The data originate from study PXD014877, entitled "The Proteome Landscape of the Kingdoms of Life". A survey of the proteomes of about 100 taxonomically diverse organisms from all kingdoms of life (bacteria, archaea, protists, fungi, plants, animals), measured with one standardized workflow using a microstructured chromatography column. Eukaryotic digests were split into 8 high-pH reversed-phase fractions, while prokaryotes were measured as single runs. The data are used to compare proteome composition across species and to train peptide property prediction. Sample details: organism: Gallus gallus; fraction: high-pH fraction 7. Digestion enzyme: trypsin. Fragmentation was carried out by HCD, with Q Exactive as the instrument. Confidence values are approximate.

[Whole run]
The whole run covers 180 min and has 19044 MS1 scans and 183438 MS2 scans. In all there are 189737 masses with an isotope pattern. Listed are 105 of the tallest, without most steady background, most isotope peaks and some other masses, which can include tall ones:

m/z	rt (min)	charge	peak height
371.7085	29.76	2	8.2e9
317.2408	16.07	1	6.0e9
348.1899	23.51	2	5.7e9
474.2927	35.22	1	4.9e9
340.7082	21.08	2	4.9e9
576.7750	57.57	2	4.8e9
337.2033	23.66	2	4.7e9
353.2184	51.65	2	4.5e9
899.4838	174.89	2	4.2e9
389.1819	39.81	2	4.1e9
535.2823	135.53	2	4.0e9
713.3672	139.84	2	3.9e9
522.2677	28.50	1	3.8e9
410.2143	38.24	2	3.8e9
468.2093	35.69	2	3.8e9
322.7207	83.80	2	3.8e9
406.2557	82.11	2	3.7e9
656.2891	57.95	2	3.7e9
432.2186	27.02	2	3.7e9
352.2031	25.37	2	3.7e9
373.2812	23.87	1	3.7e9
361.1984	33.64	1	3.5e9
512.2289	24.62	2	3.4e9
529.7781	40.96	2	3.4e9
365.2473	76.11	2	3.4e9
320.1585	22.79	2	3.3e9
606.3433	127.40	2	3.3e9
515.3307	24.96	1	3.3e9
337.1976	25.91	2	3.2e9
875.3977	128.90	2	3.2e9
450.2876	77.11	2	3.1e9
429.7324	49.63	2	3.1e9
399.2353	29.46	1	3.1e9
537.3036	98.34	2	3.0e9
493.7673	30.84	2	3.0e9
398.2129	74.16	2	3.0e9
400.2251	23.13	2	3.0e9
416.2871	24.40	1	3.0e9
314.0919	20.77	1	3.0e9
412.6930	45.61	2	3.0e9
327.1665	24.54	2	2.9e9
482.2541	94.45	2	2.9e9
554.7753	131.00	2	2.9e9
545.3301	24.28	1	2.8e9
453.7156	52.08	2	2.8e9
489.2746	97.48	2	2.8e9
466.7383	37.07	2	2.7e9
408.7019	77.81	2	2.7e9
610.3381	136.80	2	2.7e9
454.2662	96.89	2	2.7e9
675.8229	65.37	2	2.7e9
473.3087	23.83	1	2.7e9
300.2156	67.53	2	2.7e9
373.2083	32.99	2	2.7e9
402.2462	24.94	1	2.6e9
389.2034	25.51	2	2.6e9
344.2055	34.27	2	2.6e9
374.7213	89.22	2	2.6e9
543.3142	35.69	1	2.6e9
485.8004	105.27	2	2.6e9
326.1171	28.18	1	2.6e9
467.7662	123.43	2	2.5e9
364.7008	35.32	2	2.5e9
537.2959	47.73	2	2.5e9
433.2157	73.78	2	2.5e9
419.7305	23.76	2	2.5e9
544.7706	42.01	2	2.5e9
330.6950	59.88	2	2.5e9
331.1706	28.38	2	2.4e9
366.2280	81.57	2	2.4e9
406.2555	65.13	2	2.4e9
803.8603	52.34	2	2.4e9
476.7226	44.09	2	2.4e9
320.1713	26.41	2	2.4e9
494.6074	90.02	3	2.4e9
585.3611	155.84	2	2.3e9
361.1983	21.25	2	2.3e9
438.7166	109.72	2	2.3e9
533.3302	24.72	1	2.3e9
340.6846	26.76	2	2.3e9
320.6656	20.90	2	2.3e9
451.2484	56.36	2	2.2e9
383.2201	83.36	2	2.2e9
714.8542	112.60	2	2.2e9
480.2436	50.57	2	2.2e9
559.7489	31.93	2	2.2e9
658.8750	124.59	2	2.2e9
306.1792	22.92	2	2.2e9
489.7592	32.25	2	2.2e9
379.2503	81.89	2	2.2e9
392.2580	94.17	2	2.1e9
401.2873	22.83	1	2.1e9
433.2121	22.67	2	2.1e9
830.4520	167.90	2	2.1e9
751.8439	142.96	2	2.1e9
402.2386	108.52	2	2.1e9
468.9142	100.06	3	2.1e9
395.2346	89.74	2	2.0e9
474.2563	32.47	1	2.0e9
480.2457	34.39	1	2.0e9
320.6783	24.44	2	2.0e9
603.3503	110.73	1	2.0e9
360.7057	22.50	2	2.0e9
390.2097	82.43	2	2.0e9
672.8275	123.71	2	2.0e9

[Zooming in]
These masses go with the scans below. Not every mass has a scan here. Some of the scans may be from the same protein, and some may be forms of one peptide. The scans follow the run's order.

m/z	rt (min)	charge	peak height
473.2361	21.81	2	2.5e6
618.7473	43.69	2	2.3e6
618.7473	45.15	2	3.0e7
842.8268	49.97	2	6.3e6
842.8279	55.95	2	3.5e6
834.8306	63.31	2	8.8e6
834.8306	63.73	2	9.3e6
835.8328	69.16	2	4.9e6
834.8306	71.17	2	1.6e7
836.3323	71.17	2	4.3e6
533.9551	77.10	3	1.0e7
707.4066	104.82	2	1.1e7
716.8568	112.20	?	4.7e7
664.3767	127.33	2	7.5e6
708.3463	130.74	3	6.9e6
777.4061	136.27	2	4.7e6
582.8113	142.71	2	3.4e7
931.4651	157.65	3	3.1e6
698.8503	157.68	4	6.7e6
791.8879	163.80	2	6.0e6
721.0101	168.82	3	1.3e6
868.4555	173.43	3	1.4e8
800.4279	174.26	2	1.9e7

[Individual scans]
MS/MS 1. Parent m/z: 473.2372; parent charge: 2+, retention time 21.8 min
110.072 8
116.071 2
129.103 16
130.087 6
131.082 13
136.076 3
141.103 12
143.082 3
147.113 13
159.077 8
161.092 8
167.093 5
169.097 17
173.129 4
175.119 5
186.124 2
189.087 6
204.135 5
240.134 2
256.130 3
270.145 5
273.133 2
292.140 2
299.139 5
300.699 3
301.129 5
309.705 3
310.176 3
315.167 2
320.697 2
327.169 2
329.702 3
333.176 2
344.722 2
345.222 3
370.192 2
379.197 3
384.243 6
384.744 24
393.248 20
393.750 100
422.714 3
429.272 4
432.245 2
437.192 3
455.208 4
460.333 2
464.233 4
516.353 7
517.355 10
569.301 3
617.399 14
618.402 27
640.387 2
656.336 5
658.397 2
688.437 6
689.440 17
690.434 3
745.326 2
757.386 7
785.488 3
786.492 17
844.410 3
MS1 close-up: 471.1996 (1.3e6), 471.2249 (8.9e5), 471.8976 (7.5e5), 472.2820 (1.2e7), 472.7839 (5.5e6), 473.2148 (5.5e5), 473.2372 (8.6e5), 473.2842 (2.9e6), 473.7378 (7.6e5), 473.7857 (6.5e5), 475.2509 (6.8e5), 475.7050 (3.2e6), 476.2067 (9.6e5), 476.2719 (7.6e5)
Fragment ions:
147.11  y1 +K
204.14  y2 +G
333.18  y3 +E
432.25  y4 +V
569.30  y5 +H
656.34  y6 +S
757.39  y7 +T
379.20  y7²⁺
844.41  y8 +S
422.71  y8²⁺
189.09  b2 +TS
129.10  y1-H2O
130.09  y1-NH3
186.12  y2-H2O
315.17  y3-H2O
370.19  y7-H2O²⁺
161.09  a2
464.23  precursor-H2O²⁺
110.07  imm. H
Rank 1: TSTSHVEGK (99%)

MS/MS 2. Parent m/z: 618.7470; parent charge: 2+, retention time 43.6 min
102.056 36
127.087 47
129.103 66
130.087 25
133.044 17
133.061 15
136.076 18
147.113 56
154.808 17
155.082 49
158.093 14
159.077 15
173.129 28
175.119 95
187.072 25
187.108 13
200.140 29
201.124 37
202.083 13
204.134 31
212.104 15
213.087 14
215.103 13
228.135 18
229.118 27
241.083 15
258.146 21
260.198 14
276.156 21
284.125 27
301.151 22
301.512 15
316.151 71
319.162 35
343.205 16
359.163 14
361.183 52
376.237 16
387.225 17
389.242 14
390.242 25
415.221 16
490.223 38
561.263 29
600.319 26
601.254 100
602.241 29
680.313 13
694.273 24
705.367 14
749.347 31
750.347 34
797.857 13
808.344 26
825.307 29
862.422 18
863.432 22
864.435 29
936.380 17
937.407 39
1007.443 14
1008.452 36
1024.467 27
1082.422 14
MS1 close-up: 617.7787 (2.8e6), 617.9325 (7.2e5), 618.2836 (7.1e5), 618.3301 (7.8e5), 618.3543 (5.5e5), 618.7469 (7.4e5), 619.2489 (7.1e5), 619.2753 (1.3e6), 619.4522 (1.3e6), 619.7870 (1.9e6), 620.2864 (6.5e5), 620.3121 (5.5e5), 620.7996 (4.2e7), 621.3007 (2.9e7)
Fragment ions:
147.11  y1 +K
204.13  y2 +G
319.16  y3 +D
694.27  y6 +EMD
825.31  y7 +M
1082.42  y9 +EQ
155.08  b2 +GP
284.13  b3 +E
129.10  y1-H2O
130.09  y1-NH3
187.11  y2-NH3
301.15  y3-H2O
127.09  a2
102.06  imm. E
Rank 1: GPEQMEMDDGK (99%)

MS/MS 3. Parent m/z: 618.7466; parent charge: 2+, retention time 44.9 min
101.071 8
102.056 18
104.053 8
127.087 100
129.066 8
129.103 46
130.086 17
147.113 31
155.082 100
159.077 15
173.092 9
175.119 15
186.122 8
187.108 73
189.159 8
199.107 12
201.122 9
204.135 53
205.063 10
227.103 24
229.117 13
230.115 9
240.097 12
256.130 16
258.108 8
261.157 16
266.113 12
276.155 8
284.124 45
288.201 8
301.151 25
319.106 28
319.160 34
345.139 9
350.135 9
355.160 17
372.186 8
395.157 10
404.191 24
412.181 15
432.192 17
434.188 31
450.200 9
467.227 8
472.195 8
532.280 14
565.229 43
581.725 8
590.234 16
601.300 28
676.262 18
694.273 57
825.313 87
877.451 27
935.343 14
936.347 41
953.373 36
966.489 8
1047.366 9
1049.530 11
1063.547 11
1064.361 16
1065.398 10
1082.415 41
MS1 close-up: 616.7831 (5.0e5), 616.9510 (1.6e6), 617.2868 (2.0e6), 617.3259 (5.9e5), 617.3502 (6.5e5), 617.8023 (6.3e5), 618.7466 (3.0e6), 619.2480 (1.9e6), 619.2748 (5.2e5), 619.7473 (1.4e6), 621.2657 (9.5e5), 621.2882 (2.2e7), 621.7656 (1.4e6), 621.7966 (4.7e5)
Same precursor as scan 2. Recurring here: that scan's b2, b3, y1, y2, y3, y6, y7 and y9.
Fragment ions:
147.11  y1 +K
204.14  y2 +G
319.16  y3 +D
434.19  y4 +D
565.23  y5 +M
694.27  y6 +E
825.31  y7 +M
953.37  y8 +Q
1082.42  y9 +E
590.23  y10²⁺ +P
155.08  b2 +GP
284.12  b3 +E
412.18  b4 +Q
129.10  y1-H2O
130.09  y1-NH3
186.12  y2-H2O
187.11  y2-NH3
301.15  y3-H2O
676.26  y6-H2O
936.35  y8-NH3
581.73  y10-NH3²⁺
266.11  b3-H2O
395.16  b4-NH3
127.09  a2
256.13  a3
199.11  PE-CO internal
227.10  PE internal
230.12  EQ-CO internal
240.10  EQ-H2O internal
258.11  EQ internal
355.16  PEQ internal
101.07  imm. Q
102.06  imm. E
104.05  imm. M
Rank 1: GPEQMEMDDGK (99%)

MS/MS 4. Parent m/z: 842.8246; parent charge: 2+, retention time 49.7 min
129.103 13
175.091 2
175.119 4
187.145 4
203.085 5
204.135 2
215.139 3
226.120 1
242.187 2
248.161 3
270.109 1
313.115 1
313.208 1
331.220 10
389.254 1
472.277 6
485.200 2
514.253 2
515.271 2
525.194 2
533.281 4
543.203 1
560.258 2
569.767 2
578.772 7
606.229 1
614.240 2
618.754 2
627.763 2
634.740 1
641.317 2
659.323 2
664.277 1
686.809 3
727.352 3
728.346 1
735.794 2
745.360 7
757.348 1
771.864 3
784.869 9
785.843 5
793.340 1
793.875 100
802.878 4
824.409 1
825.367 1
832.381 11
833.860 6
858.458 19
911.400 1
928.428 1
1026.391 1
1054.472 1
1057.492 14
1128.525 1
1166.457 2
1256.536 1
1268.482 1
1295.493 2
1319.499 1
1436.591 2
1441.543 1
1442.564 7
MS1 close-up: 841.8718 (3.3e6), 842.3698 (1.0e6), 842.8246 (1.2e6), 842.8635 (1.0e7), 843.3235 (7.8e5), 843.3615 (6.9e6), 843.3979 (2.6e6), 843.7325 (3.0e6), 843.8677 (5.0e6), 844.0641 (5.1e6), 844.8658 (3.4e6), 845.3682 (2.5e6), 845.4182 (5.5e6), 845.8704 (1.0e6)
Fragment ions:
204.14  y2 +GK
606.23  y10²⁺
1268.48  y11 +G
634.74  y11²⁺
203.09  b2 +MA
129.10  y1-H2O
1319.50  y12-CH4SO
911.40  b9-CH4SO
175.09  a2
Rank 1: MAVDGPEQM(ox)EM(ox)DDGK (90%)

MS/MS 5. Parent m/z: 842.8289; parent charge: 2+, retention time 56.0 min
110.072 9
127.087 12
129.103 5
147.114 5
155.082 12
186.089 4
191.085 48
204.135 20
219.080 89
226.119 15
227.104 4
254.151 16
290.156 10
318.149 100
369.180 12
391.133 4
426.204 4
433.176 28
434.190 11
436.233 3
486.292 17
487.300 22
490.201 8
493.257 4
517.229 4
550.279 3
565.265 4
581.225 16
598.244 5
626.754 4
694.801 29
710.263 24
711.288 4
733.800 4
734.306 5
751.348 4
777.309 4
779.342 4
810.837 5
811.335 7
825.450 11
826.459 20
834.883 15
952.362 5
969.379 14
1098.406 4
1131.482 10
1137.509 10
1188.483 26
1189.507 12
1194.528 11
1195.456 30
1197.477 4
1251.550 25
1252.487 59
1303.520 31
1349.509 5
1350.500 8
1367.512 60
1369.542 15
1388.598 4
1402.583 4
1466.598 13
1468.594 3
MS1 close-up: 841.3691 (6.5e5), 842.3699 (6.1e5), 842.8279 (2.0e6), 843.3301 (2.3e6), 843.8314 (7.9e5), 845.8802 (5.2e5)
Relative to scan 3, this peptide measures about 448.16 Da heavier. Recurring here: that scan's y1, y2 and y4.
Fragment ions:
147.11  y1 +K
204.14  y2 +G
434.19  y4 +DD
581.23  y5 +M(ox)
710.26  y6 +E
969.38  y8 +QM
1098.41  y9 +E
1195.46  y10 +P
598.24  y10²⁺
1252.49  y11 +G
626.75  y11²⁺
1367.51  y12 +D
1466.60  y13 +V
733.80  y13²⁺
219.08  b2 +M(ox)A
318.15  b3 +V
433.18  b4 +D
490.20  b5 +G
129.10  y1-H2O
517.23  y5-CH4SO
777.31  y7-CH4SO
1188.48  y11-CH4SO
1303.52  y12-CH4SO
1349.51  y12-H2O
1350.50  y12-NH3
1402.58  y13-CH4SO
155.08  b2-CH4SO
254.15  b3-CH4SO
369.18  b4-CH4SO
191.09  a2
290.16  a3
810.84  precursor-CH4SO²⁺
227.10  PE internal
734.31  y13²⁺ 13C
811.34  precursor-CH4SO²⁺ 13C
Rank 1: M(ox)AVDGPEQMEM(ox)DDGK (99%)

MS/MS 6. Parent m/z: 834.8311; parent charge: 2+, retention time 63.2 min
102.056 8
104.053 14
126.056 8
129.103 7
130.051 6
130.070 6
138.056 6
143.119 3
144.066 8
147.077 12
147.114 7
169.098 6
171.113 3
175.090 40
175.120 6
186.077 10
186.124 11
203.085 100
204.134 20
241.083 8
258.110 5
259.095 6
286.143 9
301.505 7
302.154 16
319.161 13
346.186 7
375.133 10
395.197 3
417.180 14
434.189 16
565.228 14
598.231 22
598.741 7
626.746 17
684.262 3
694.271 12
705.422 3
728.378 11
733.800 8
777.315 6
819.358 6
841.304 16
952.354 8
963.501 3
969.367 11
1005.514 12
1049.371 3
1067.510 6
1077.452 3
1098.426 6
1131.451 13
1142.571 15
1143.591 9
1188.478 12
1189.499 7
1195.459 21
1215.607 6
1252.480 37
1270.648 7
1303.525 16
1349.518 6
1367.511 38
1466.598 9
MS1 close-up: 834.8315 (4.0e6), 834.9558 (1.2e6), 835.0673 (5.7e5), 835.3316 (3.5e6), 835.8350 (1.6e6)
Relative to scan 4, this peptide measures about 15.99 Da lighter. Shared peaks include that scan's b2 and y2. Shifted by that mass, divided by the ion's charge: that scan's y10²⁺ to 598.23, y11 to 1252.48, y11²⁺ to 626.75.
Fragment ions:
147.11  y1 +K
204.13  y2 +G
319.16  y3 +D
434.19  y4 +D
565.23  y5 +M
694.27  y6 +E
841.30  y7 +M(ox)
969.37  y8 +Q
1195.46  y10 +PE
598.23  y10²⁺
1252.48  y11 +G
626.75  y11²⁺
1367.51  y12 +D
684.26  y12²⁺
733.80  y13²⁺ +V
203.09  b2 +MA
302.15  b3 +V
417.18  b4 +D
129.10  y1-H2O
186.12  y2-H2O
1188.48  y11-CH4SO
175.09  a2
143.12  AV-CO internal
171.11  AV internal
258.11  EQ internal
286.14  AVD internal
102.06  imm. E
104.05  imm. M
Rank 1: MAVDGPEQM(ox)EMDDGK (99%)

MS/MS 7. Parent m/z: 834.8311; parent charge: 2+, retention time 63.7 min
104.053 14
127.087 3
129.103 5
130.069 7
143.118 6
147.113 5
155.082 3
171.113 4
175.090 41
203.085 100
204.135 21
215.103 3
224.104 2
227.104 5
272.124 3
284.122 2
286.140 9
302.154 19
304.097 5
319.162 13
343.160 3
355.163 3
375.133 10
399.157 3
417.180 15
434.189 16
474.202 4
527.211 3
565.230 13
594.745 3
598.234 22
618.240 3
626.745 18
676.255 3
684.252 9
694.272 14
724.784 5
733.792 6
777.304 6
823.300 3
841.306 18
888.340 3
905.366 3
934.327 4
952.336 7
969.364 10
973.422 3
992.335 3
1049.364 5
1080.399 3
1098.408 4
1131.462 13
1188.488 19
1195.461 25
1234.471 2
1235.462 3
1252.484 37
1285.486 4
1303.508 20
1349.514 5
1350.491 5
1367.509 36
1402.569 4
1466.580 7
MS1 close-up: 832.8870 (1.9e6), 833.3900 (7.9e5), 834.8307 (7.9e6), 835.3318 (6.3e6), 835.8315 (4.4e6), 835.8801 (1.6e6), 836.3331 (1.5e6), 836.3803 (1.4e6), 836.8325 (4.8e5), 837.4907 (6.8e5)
The same precursor as scan 6. The peaks in common include that scan's y8, y10, y10²⁺, y11, y11²⁺, y12, y12²⁺ and y13²⁺.
Fragment ions:
147.11  y1 +K
204.14  y2 +G
319.16  y3 +D
434.19  y4 +D
565.23  y5 +M
694.27  y6 +E
841.31  y7 +M(ox)
969.36  y8 +Q
1098.41  y9 +E
1195.46  y10 +P
598.23  y10²⁺
1252.48  y11 +G
626.75  y11²⁺
1367.51  y12 +D
684.25  y12²⁺
1466.58  y13 +V
733.79  y13²⁺
203.09  b2 +MA
302.15  b3 +V
417.18  b4 +D
474.20  b5 +G
1350.49  b12
129.10  y1-H2O
676.26  y6-H2O
777.30  y7-CH4SO
823.30  y7-H2O
905.37  y8-CH4SO
952.34  y8-NH3
1080.40  y9-H2O
1131.46  y10-CH4SO
1188.49  y11-CH4SO
1234.47  y11-H2O
594.75  y11-CH4SO²⁺
1303.51  y12-CH4SO
724.78  y13-H2O²⁺
175.09  a2
127.09  GP-CO internal
143.12  AV-CO internal
155.08  GP internal
171.11  AV internal
215.10  VD internal
227.10  PE internal
272.12  VDG internal
284.12  GPE internal
286.14  AVD internal
343.16  AVDG internal
355.16  PEQ internal
104.05  imm. M
Rank 1: MAVDGPEQM(ox)EMDDGK (99%)

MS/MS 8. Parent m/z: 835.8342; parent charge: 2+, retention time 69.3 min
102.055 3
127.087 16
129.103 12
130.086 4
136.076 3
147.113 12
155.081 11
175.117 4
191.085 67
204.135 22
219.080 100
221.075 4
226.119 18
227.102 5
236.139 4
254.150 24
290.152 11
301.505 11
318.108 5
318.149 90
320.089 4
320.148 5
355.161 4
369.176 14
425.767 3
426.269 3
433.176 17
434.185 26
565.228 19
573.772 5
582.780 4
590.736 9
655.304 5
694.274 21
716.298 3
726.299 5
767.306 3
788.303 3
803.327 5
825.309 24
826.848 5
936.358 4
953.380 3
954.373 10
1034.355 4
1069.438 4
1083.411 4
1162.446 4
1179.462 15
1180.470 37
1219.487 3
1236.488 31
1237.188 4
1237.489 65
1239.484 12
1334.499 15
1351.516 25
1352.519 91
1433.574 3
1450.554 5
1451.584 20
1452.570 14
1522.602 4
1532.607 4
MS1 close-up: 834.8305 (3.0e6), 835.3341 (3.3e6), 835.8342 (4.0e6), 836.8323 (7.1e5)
Fragment ions:
147.11  y1 +K
204.14  y2 +G
434.19  y4 +DD
565.23  y5 +M
694.27  y6 +E
825.31  y7 +M
953.38  y8 +Q
1179.46  y10 +PE
1236.49  y11 +G
1351.52  y12 +D
219.08  b2 +M(ox)A
318.15  b3 +V
433.18  b4 +D
716.30  b7 +GPE
129.10  y1-H2O
130.09  y1-NH3
1162.45  y10-NH3
1334.50  y12-NH3
155.08  b2-CH4SO
254.15  b3-CH4SO
369.18  b4-CH4SO
191.09  a2
290.15  a3
227.10  PE internal
355.16  PEQ internal
102.06  imm. E
1180.47  y10 13C
1237.49  y11 13C
1352.52  y12 13C
Rank 1: M(ox)AVDGPEQMEMDDGK with an M+2 precursor (90%); M(ox)AVDGPEQ(deam)MEMDDGK with an M+1 precursor (5%)
The extra dalton could be deamidation or an isotope peak.

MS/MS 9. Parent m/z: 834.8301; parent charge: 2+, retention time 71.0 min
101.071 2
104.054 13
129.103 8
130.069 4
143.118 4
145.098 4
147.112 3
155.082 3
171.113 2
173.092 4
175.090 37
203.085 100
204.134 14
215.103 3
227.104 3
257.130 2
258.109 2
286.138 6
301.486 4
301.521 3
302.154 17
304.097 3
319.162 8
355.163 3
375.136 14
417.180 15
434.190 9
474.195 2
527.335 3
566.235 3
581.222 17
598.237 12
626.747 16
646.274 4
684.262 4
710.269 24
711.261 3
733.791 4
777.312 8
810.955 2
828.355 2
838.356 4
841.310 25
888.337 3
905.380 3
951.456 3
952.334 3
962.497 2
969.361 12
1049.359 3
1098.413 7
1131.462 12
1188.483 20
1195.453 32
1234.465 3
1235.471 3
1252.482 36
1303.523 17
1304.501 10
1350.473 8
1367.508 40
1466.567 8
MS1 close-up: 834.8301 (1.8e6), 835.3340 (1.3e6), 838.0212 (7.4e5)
Same precursor as scan 6, but 8 min later. A modification may sit on another residue here, which would move the fragments between the two sites. The peaks in common include that scan's y8, y10, y10²⁺, y11, y11²⁺, y12, y12²⁺ and y13²⁺.
Fragment ions:
147.11  y1 +K
204.13  y2 +G
319.16  y3 +D
434.19  y4 +D
581.22  y5 +M(ox)
710.27  y6 +E
841.31  y7 +M
969.36  y8 +Q
1098.41  y9 +E
1195.45  y10 +P
598.24  y10²⁺
1252.48  y11 +G
626.75  y11²⁺
1367.51  y12 +D
684.26  y12²⁺
1466.57  y13 +V
733.79  y13²⁺
203.09  b2 +MA
302.15  b3 +V
417.18  b4 +D
474.20  b5 +G
828.36  b8 +PEQ
1235.47  b11 +MEM(ox)
129.10  y1-H2O
777.31  y7-CH4SO
952.33  y8-NH3
1131.46  y10-CH4SO
566.24  y10-CH4SO²⁺
1188.48  y11-CH4SO
1234.47  y11-H2O
1350.47  y12-NH3
175.09  a2
143.12  AV-CO internal
155.08  GP internal
171.11  AV internal
215.10  VD internal
227.10  PE internal
258.11  EQ internal
286.14  AVD internal
355.16  PEQ internal
101.07  imm. Q
104.05  imm. M
Rank 1: MAVDGPEQMEM(ox)DDGK (99%)

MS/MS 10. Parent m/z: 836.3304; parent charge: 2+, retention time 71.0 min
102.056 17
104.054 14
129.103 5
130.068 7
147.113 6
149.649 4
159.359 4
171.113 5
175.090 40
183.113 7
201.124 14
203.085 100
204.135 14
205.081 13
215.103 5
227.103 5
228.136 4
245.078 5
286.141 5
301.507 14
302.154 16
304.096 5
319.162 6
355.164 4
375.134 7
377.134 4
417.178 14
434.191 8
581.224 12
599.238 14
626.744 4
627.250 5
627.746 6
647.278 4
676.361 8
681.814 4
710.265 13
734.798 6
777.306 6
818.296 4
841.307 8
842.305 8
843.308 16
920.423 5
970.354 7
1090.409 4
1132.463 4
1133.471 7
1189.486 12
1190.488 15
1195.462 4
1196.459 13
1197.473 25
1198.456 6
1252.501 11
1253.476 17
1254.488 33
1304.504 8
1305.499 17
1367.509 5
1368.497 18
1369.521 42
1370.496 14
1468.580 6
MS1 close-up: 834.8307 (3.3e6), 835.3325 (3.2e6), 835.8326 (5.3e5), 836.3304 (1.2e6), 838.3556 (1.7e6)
Fragment ions:
147.11  y1 +K
204.14  y2 +G
319.16  y3 +D
434.19  y4 +D
581.22  y5 +M(ox)
710.27  y6 +E
841.31  y7 +M
970.35  y8 +Q(deam)
1196.46  y10 +PE
1253.48  y11 +G
1368.50  y12 +D
203.09  b2 +MA
302.15  b3 +V
417.18  b4 +D
129.10  y1-H2O
777.31  y7-CH4SO
1304.50  y12-CH4SO
175.09  a2
171.11  AV internal
215.10  VD internal
227.10  PE internal
286.14  AVD internal
102.06  imm. E
104.05  imm. M
842.31  y7 13C
843.31  y7 13C2
1197.47  y10 13C
1254.49  y11 13C
1305.50  y12-CH4SO 13C
Rank 1: MAVDGPEQ(deam)MEM(ox)DDGK with an M+2 precursor (70%); MAVDGPEQMEM(ox)DDGK with an M+3 precursor (20%)
The extra dalton could be deamidation or an isotope peak.

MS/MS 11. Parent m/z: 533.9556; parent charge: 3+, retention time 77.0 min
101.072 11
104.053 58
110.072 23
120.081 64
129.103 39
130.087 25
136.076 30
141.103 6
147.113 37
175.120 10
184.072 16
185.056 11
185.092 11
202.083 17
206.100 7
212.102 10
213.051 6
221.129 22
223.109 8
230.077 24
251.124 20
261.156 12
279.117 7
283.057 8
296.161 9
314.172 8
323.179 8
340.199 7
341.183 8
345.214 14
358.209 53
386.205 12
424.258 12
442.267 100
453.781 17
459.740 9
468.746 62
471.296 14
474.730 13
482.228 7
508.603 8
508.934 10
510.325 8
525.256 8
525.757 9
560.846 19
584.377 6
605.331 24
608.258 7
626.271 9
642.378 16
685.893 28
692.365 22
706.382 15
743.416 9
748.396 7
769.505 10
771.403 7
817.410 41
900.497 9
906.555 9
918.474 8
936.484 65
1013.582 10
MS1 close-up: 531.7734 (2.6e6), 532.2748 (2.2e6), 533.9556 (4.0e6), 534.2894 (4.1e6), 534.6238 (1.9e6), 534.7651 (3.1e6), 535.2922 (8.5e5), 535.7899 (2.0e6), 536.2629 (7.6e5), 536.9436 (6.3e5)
Fragment ions:
147.11  y1 +K
261.16  y2 +N
358.21  y3 +P
471.30  y4 +L
584.38  y5 +I
906.56  y7 +HK(cam)
453.78  y7²⁺
510.33  y8²⁺ +L
560.85  y9²⁺ +T
642.38  y10²⁺ +Y
685.89  y11²⁺ +S
230.08  b2 +ND
129.10  y1-H2O
130.09  y1-NH3
340.20  y3-H2O
341.18  y3-NH3
213.05  b2-NH3
202.08  a2
110.07  imm. H
136.08  imm. Y
Rank 1: NDSYTLHK(cam)ILPNK (70%); NDSYTLH(cam)KILPNK (5%)
Same sequence; the site is what is uncertain.

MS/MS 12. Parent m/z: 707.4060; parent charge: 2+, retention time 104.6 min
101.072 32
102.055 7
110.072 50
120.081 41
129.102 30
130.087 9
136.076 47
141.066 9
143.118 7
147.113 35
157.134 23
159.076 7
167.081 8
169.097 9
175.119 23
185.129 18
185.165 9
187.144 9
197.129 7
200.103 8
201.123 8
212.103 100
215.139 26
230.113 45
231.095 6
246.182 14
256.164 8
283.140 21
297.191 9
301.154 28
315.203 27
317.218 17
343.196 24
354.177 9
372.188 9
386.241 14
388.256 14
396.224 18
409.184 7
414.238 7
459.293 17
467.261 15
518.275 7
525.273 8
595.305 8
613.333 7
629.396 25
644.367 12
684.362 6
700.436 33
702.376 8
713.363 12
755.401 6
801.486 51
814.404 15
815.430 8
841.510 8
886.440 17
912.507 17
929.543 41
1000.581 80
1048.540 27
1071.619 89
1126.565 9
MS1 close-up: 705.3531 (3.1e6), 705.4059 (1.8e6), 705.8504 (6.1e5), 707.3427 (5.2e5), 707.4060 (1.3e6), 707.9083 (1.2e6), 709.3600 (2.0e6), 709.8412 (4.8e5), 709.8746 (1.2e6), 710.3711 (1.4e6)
Fragment ions:
147.11  y1 +K
246.18  y2 +V
317.22  y3 +A
388.26  y4 +A
459.29  y5 +A
629.40  y7 +GI
700.44  y8 +A
801.49  y9 +T
929.54  y10 +Q
1000.58  y11 +A
1071.62  y12 +A
159.08  b2 +GT
230.11  b3 +A
343.20  b4 +I
414.24  b5 +A
613.33  b7 +AQ
129.10  y1-H2O
130.09  y1-NH3
912.51  y10-NH3
141.07  b2-H2O
212.10  b3-H2O
396.22  b5-H2O
467.26  b6-H2O
315.20  a4
386.24  a5
157.13  AI-CO internal
185.13  AI internal
200.10  AQ internal
256.16  AIA internal
283.14  AQT-H2O internal
301.15  AQT internal
372.19  AAQT internal
101.07  imm. Q
Rank 1: GTAIAAQTAGIAAAVK (99%)

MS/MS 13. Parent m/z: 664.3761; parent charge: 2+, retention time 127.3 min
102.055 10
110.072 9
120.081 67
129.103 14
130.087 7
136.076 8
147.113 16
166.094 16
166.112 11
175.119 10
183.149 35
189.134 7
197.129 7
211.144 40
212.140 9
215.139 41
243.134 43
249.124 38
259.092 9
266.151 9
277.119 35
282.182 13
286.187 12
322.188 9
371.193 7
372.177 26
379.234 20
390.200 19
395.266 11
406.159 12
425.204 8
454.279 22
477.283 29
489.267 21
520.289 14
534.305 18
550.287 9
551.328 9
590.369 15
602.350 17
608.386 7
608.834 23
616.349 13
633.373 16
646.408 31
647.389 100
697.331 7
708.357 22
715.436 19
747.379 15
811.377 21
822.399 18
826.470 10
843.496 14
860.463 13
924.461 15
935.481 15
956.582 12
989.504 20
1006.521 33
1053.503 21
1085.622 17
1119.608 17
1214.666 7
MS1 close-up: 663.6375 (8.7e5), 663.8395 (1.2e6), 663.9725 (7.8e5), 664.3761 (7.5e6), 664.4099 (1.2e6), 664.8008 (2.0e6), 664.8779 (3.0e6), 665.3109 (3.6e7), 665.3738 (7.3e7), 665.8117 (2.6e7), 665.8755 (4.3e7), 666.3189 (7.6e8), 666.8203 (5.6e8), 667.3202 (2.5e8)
Fragment ions:
147.11  y1 +K
390.20  y3 +NE
489.27  y4 +V
602.35  y5 +I
715.44  y6 +L
843.50  y7 +Q
956.58  y8 +L
1085.62  y9 +E
1214.67  y10 +E
243.13  b2 +IE
372.18  b3 +E
129.10  y1-H2O
130.09  y1-NH3
826.47  y7-NH3
534.31  y9-H2O²⁺
215.14  a2
371.19  ELQ internal
102.06  imm. E
Rank 1: IEELQLIVNEK (99%)
Apparently also in the isolation window: FEELNM(ox)DLFR (2+, m/z 665.31): y1 175.12, b2 277.12, y2 322.19, b3 406.16, y5 697.33, y6 811.38, y7 924.46, y8 1053.50

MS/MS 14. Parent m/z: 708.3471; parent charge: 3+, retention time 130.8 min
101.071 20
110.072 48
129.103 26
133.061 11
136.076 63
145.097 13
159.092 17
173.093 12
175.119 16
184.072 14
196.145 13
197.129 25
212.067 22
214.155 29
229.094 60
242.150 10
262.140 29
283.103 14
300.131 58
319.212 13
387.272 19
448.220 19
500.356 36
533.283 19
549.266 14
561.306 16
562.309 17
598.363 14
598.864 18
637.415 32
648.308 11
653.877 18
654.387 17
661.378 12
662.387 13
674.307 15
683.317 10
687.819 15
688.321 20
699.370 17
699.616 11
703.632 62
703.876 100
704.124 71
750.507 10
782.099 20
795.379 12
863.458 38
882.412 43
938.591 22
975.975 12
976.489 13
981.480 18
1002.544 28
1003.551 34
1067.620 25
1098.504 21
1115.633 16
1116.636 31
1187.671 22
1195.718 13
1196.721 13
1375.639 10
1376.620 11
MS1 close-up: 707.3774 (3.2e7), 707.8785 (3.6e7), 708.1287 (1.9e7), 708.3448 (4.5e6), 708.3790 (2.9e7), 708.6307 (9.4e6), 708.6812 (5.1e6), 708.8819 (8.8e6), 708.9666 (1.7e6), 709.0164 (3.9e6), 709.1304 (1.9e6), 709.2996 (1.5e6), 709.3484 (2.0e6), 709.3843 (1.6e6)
Fragment ions:
533.28  y4
648.31  y5 +D
795.38  y6 +F
882.41  y7 +S
981.48  y8 +V
975.98  y16²⁺
173.09  b2 +AT
145.10  a2
101.07  imm. Q
110.07  imm. H
136.08  imm. Y
Rank 1: ATYNNTHIQVVSFDNRPF (90%)

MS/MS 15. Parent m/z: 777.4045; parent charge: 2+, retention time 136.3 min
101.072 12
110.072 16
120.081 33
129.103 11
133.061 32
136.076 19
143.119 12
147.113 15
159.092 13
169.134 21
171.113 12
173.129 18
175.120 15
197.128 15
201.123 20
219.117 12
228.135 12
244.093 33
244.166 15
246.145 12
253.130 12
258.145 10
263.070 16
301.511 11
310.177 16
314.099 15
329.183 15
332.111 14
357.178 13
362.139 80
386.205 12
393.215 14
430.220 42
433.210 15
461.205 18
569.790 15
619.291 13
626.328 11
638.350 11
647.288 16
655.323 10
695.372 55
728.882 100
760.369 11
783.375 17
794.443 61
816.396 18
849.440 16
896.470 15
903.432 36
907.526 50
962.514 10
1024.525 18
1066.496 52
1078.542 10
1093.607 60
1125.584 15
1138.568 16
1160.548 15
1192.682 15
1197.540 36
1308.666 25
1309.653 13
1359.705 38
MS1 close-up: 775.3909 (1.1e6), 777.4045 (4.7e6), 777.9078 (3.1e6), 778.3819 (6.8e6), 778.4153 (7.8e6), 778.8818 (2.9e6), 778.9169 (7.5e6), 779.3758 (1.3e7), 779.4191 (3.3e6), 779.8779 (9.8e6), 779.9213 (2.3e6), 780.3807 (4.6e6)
Fragment ions:
147.11  y1 +K
310.18  y2 +Y
638.35  y6
695.37  y7 +G
794.44  y8 +V
907.53  y9 +I
1093.61  y10 +W
1192.68  y11 +V
362.14  b3 +VDM(ox)
461.21  b4 +V
647.29  b5 +W
760.37  b6 +I
129.10  y1-H2O
433.21  a4
619.29  a5
329.18  GTAV internal
136.08  imm. Y
159.09  imm. W
Rank 1: VDM(ox)VWIVGGTAVYK (99%)

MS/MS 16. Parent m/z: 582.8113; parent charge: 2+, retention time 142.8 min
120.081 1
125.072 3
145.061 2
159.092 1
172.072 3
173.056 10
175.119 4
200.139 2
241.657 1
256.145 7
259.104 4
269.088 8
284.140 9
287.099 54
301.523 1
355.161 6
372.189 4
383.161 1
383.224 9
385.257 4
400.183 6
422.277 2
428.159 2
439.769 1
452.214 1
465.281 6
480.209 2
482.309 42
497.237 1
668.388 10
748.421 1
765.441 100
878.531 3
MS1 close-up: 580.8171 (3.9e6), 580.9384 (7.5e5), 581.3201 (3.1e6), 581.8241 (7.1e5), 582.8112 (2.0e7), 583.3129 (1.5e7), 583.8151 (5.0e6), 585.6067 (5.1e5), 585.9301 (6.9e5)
Fragment ions:
175.12  y1 +R
385.26  y3 +PL
482.31  y4 +P
668.39  y5 +W
765.44  y6 +P
383.22  y6²⁺
878.53  y7 +L
439.77  y7²⁺
173.06  b2 +DG
287.10  b3 +N
400.18  b4 +L
497.24  b5 +P
465.28  y4-NH3
748.42  y6-NH3
269.09  b3-H2O
480.21  b5-NH3
145.06  a2
259.10  a3
372.19  a4
172.07  GN internal
256.15  PW-CO internal
284.14  PW internal
159.09  imm. W
Rank 1: DGNLPWPPLR (65%); NGDLPWPPLR (35%)
Different peptides fit this precursor.

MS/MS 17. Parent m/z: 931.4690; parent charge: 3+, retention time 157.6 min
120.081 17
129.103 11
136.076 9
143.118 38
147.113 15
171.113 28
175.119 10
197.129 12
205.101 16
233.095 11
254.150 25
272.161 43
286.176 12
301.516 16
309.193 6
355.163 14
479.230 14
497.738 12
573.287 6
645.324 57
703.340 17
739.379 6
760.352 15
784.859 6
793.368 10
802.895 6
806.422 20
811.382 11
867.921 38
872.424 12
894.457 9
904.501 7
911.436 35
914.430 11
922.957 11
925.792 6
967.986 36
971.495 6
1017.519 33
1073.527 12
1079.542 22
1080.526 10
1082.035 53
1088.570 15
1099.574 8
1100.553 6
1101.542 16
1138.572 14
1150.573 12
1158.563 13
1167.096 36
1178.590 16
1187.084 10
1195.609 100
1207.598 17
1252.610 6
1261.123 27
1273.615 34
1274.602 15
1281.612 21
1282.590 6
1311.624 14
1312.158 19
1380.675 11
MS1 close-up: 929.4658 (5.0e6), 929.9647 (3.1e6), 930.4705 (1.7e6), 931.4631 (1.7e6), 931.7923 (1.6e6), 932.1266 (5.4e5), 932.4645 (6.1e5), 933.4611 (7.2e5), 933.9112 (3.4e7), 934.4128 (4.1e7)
Fragment ions:
175.12  y1 +R
645.32  y5
760.35  y6 +N(deam)
497.74  y8²⁺ +PH
703.34  y12²⁺
811.38  y14²⁺ +TD
867.92  y15²⁺ +I
911.44  y16²⁺ +S
967.99  y17²⁺ +I
1017.52  y18²⁺ +V
1082.04  y19²⁺ +E
1138.57  y20²⁺ +L
1167.10  y21²⁺ +G
1195.61  y22²⁺ +G
1311.62  y24²⁺ +TM
171.11  b2 +GL
272.16  b3 +T
1261.12  b24²⁺
1273.62  y11-H2O
1274.60  y11-NH3
1073.53  y19-NH3²⁺
1158.56  y21-NH3²⁺
1187.08  y22-NH3²⁺
254.15  b3-H2O
1252.61  b24-NH3²⁺
143.12  a2
925.79  precursor-NH3³⁺
197.13  PV internal
205.10  TM-CO internal
233.10  TM internal
Rank 1: GLTMGGLEVISITDNTPVPHN(deam)GC(cam)RPR (98%)

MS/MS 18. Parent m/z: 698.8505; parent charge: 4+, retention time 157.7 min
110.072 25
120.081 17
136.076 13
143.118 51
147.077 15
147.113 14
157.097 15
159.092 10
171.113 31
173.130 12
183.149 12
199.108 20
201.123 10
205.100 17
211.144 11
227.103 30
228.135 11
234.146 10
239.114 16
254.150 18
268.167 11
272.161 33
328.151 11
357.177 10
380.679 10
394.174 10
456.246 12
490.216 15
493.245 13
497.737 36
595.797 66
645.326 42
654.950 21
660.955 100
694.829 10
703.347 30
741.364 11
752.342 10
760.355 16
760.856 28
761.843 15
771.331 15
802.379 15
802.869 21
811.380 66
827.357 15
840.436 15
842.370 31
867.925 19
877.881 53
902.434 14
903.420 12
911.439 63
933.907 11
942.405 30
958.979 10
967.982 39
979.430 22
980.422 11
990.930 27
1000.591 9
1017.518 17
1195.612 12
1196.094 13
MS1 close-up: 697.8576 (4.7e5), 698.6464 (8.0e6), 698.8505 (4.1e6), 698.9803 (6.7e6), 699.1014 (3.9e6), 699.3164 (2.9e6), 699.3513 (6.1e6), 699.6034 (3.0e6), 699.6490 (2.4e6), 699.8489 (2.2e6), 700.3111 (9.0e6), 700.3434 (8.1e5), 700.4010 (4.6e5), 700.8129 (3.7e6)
Same neutral mass as scan 17, at another charge and at about the same time. The peaks in common include that scan's y8²⁺, y12²⁺, y14²⁺, y15²⁺, y16²⁺, y17²⁺, y18²⁺ and y22²⁺.
Fragment ions:
645.33  y5
760.36  y6 +N(deam)
380.68  y6²⁺
497.74  y8²⁺ +PH
595.80  y10²⁺ +PV
703.35  y12²⁺ +NT
760.86  y13²⁺ +D
811.38  y14²⁺ +T
867.93  y15²⁺ +I
911.44  y16²⁺ +S
967.98  y17²⁺ +I
1017.52  y18²⁺ +V
1195.61  y22²⁺
171.11  b2 +GL
272.16  b3 +T
694.83  y12-NH3²⁺
752.34  y13-NH3²⁺
802.38  y14-H2O²⁺
802.87  y14-NH3²⁺
902.43  y16-H2O²⁺
958.98  y17-H2O²⁺
254.15  b3-H2O
741.36  b8-H2O
840.44  b9-H2O
143.12  a2
173.13  IS-CO internal
199.11  TP internal
201.12  IS internal
228.14  GGL internal
357.18  GGLE internal
110.07  imm. H
Rank 1: GLTMGGLEVISITDNTPVPHN(deam)GC(cam)RPR (98%)

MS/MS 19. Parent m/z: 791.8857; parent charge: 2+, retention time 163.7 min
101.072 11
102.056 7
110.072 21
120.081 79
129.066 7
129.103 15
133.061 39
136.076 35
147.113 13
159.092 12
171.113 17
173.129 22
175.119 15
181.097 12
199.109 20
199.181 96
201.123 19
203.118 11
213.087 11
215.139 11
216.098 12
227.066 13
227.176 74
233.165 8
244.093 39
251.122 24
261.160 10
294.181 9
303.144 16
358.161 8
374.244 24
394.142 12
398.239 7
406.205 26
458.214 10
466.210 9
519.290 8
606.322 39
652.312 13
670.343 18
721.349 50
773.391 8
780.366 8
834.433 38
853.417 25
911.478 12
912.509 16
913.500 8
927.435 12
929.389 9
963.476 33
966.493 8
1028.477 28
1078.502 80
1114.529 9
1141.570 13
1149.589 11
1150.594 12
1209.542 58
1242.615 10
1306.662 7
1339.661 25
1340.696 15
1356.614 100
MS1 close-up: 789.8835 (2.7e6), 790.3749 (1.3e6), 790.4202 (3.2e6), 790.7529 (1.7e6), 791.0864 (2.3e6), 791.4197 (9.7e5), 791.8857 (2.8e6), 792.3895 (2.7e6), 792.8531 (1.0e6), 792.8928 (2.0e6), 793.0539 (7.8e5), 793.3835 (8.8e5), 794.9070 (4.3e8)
Fragment ions:
175.12  y1 +R
406.21  y4 +GSS
519.29  y5 +I
606.32  y6 +S
721.35  y7 +D
834.43  y8 +I
963.48  y9 +E
1078.50  y10 +D
1209.54  y11 +M
1356.61  y12 +F
227.18  b2 +II
374.24  b3 +F
199.18  a2
171.11  IG internal
173.13  SI-CO internal
201.12  SI internal
233.17  IF-CO internal
261.16  IF internal
358.16  DEI internal
394.14  FMD internal
102.06  imm. E
120.08  imm. F
Rank 1: IIFMDEIDSIGSSR (90%)

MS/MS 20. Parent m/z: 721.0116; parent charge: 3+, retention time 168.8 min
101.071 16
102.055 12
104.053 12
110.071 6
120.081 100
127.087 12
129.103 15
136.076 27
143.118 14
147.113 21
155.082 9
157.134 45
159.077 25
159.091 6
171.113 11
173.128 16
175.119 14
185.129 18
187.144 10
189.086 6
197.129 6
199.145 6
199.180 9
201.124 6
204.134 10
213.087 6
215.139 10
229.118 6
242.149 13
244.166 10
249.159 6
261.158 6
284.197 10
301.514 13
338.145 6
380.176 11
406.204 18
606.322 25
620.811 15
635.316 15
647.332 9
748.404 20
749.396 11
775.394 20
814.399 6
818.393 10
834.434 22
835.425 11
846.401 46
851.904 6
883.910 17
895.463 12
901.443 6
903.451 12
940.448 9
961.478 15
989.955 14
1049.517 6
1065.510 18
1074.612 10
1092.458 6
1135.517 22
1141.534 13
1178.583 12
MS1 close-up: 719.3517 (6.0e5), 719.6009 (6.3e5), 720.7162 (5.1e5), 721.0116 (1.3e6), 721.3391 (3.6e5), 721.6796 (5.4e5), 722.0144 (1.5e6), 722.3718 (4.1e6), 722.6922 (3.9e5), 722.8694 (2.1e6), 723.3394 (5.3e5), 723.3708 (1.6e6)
Against scan 19, this peptide measures about 578.26 Da heavier. Shared peaks include that scan's y1, y4, y6 and y8.
Fragment ions:
175.12  y1 +R
406.20  y4 +GSS
606.32  y6 +SI
834.43  y8 +ID
1135.52  y10 +DE(cam)
338.15  b3 +EHA
635.32  b6 +PSI
748.40  b7 +I
895.46  b8 +F
1141.53  b10 +MD
903.45  y16-H2O²⁺
102.06  a1
104.05  imm. M
110.07  imm. H
120.08  imm. F
Rank 1: EHAPSIIFMDE(cam)IDSIGSSR (85%)

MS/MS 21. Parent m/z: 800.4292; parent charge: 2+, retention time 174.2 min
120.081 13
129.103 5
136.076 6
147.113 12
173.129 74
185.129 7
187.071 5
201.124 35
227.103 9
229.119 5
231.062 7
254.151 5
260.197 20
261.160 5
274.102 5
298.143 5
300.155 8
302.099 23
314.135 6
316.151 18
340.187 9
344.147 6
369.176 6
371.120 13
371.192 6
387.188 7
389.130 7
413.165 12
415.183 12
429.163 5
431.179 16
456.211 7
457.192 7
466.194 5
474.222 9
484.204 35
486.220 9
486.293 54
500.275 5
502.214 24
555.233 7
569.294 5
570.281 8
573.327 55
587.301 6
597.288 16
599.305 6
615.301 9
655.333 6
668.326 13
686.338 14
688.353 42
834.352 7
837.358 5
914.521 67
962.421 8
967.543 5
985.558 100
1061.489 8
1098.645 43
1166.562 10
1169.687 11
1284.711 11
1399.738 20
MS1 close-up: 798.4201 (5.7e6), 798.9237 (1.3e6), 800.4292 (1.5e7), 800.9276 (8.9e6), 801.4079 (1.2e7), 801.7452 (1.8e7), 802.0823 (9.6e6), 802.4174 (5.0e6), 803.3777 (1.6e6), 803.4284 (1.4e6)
Fragment ions:
147.11  y1 +K
260.20  y2 +L
486.29  y4 +PE
573.33  y5 +S
688.35  y6 +D
914.52  y8 +LL
985.56  y9 +A
1098.65  y10 +L
1169.69  y11 +A
1284.71  y12 +D
1399.74  y13 +D
201.12  b2 +SL
316.15  b3 +D
431.18  b4 +D
502.21  b5 +A
615.30  b6 +L
686.34  b7 +A
129.10  y1-H2O
967.54  y9-H2O
298.14  b3-H2O
413.17  b4-H2O
484.20  b5-H2O
597.29  b6-H2O
668.33  b7-H2O
173.13  a2
474.22  a5
587.30  a6
185.13  AL internal
187.07  DA internal
227.10  PE internal
229.12  LD internal
231.06  DD internal
300.16  DAL internal
302.10  DDA internal
314.14  SPE internal
340.19  PEL internal
344.15  LDD internal
371.19  DALA internal
415.18  LDDA internal
429.16  DSPE internal
Rank 1: SLDDALALLDSPELK (99%)

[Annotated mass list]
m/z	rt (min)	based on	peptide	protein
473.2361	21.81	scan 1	TSTSHVEGK	DHFR
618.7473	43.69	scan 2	GPEQMEMDDGK	PSMC5
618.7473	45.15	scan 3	GPEQMEMDDGK	PSMC5
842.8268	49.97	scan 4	MAVDGPEQM(ox)EM(ox)DDGK	PSMC5
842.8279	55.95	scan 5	M(ox)AVDGPEQMEM(ox)DDGK	PSMC5
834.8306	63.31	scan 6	MAVDGPEQM(ox)EMDDGK	PSMC5
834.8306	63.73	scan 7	MAVDGPEQM(ox)EMDDGK	PSMC5
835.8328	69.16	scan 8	M(ox)AVDGPEQMEMDDGK with an M+2 precursor	PSMC5
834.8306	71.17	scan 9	MAVDGPEQMEM(ox)DDGK	PSMC5
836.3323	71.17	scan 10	MAVDGPEQ(deam)MEM(ox)DDGK with an M+2 precursor (uncertain)	PSMC5
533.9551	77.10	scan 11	NDSYTLHK(cam)ILPNK (uncertain)	PSMC5, if the peptide is right
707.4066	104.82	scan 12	GTAIAAQTAGIAAAVK	MRPS11
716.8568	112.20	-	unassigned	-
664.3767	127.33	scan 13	IEELQLIVNEK	PSMC5
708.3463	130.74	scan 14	ATYNNTHIQVVSFDNRPF	MRPS11
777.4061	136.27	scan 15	VDM(ox)VWIVGGTAVYK	DHFR
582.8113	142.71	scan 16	DGNLPWPPLR (uncertain)	DHFR, if the peptide is right
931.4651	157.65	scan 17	GLTMGGLEVISITDNTPVPHN(deam)GC(cam)RPR	MRPS11
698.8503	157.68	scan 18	GLTMGGLEVISITDNTPVPHN(deam)GC(cam)RPR	MRPS11
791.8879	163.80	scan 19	IIFMDEIDSIGSSR	PSMC5 (or a close relative)
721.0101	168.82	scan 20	EHAPSIIFMDE(cam)IDSIGSSR	PSMC5 (or a close relative)
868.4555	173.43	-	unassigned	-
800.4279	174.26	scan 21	SLDDALALLDSPELK	DHFR

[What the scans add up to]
- Scans 1, 15 and 21: 3 peptides of Dihydrofolate reductase (DHFR, P00378). These scans cover residues 38-46, 92-106 and 109-122 of its 189 residues. Scan 16 may belong here too.
- Scans 2, 3, 4, 5, 6, 7, 8, 9, 10, 13, 19 and 20: 5 peptides of 26S proteasome regulatory subunit 8 (PSMC5, F1NU79). These scans cover residues 6-20, 33-43 and 245-263 of its 411 residues. 2 of the peptides could also come from a close relative. Scan 11 may belong here too.
- Scans 12, 14, 17 and 18: 3 peptides of Small ribosomal subunit protein uS11m (MRPS11, A0A8V0Z6H7). These scans cover residues 221-238, 254-269 and 295-320 of its 325 residues.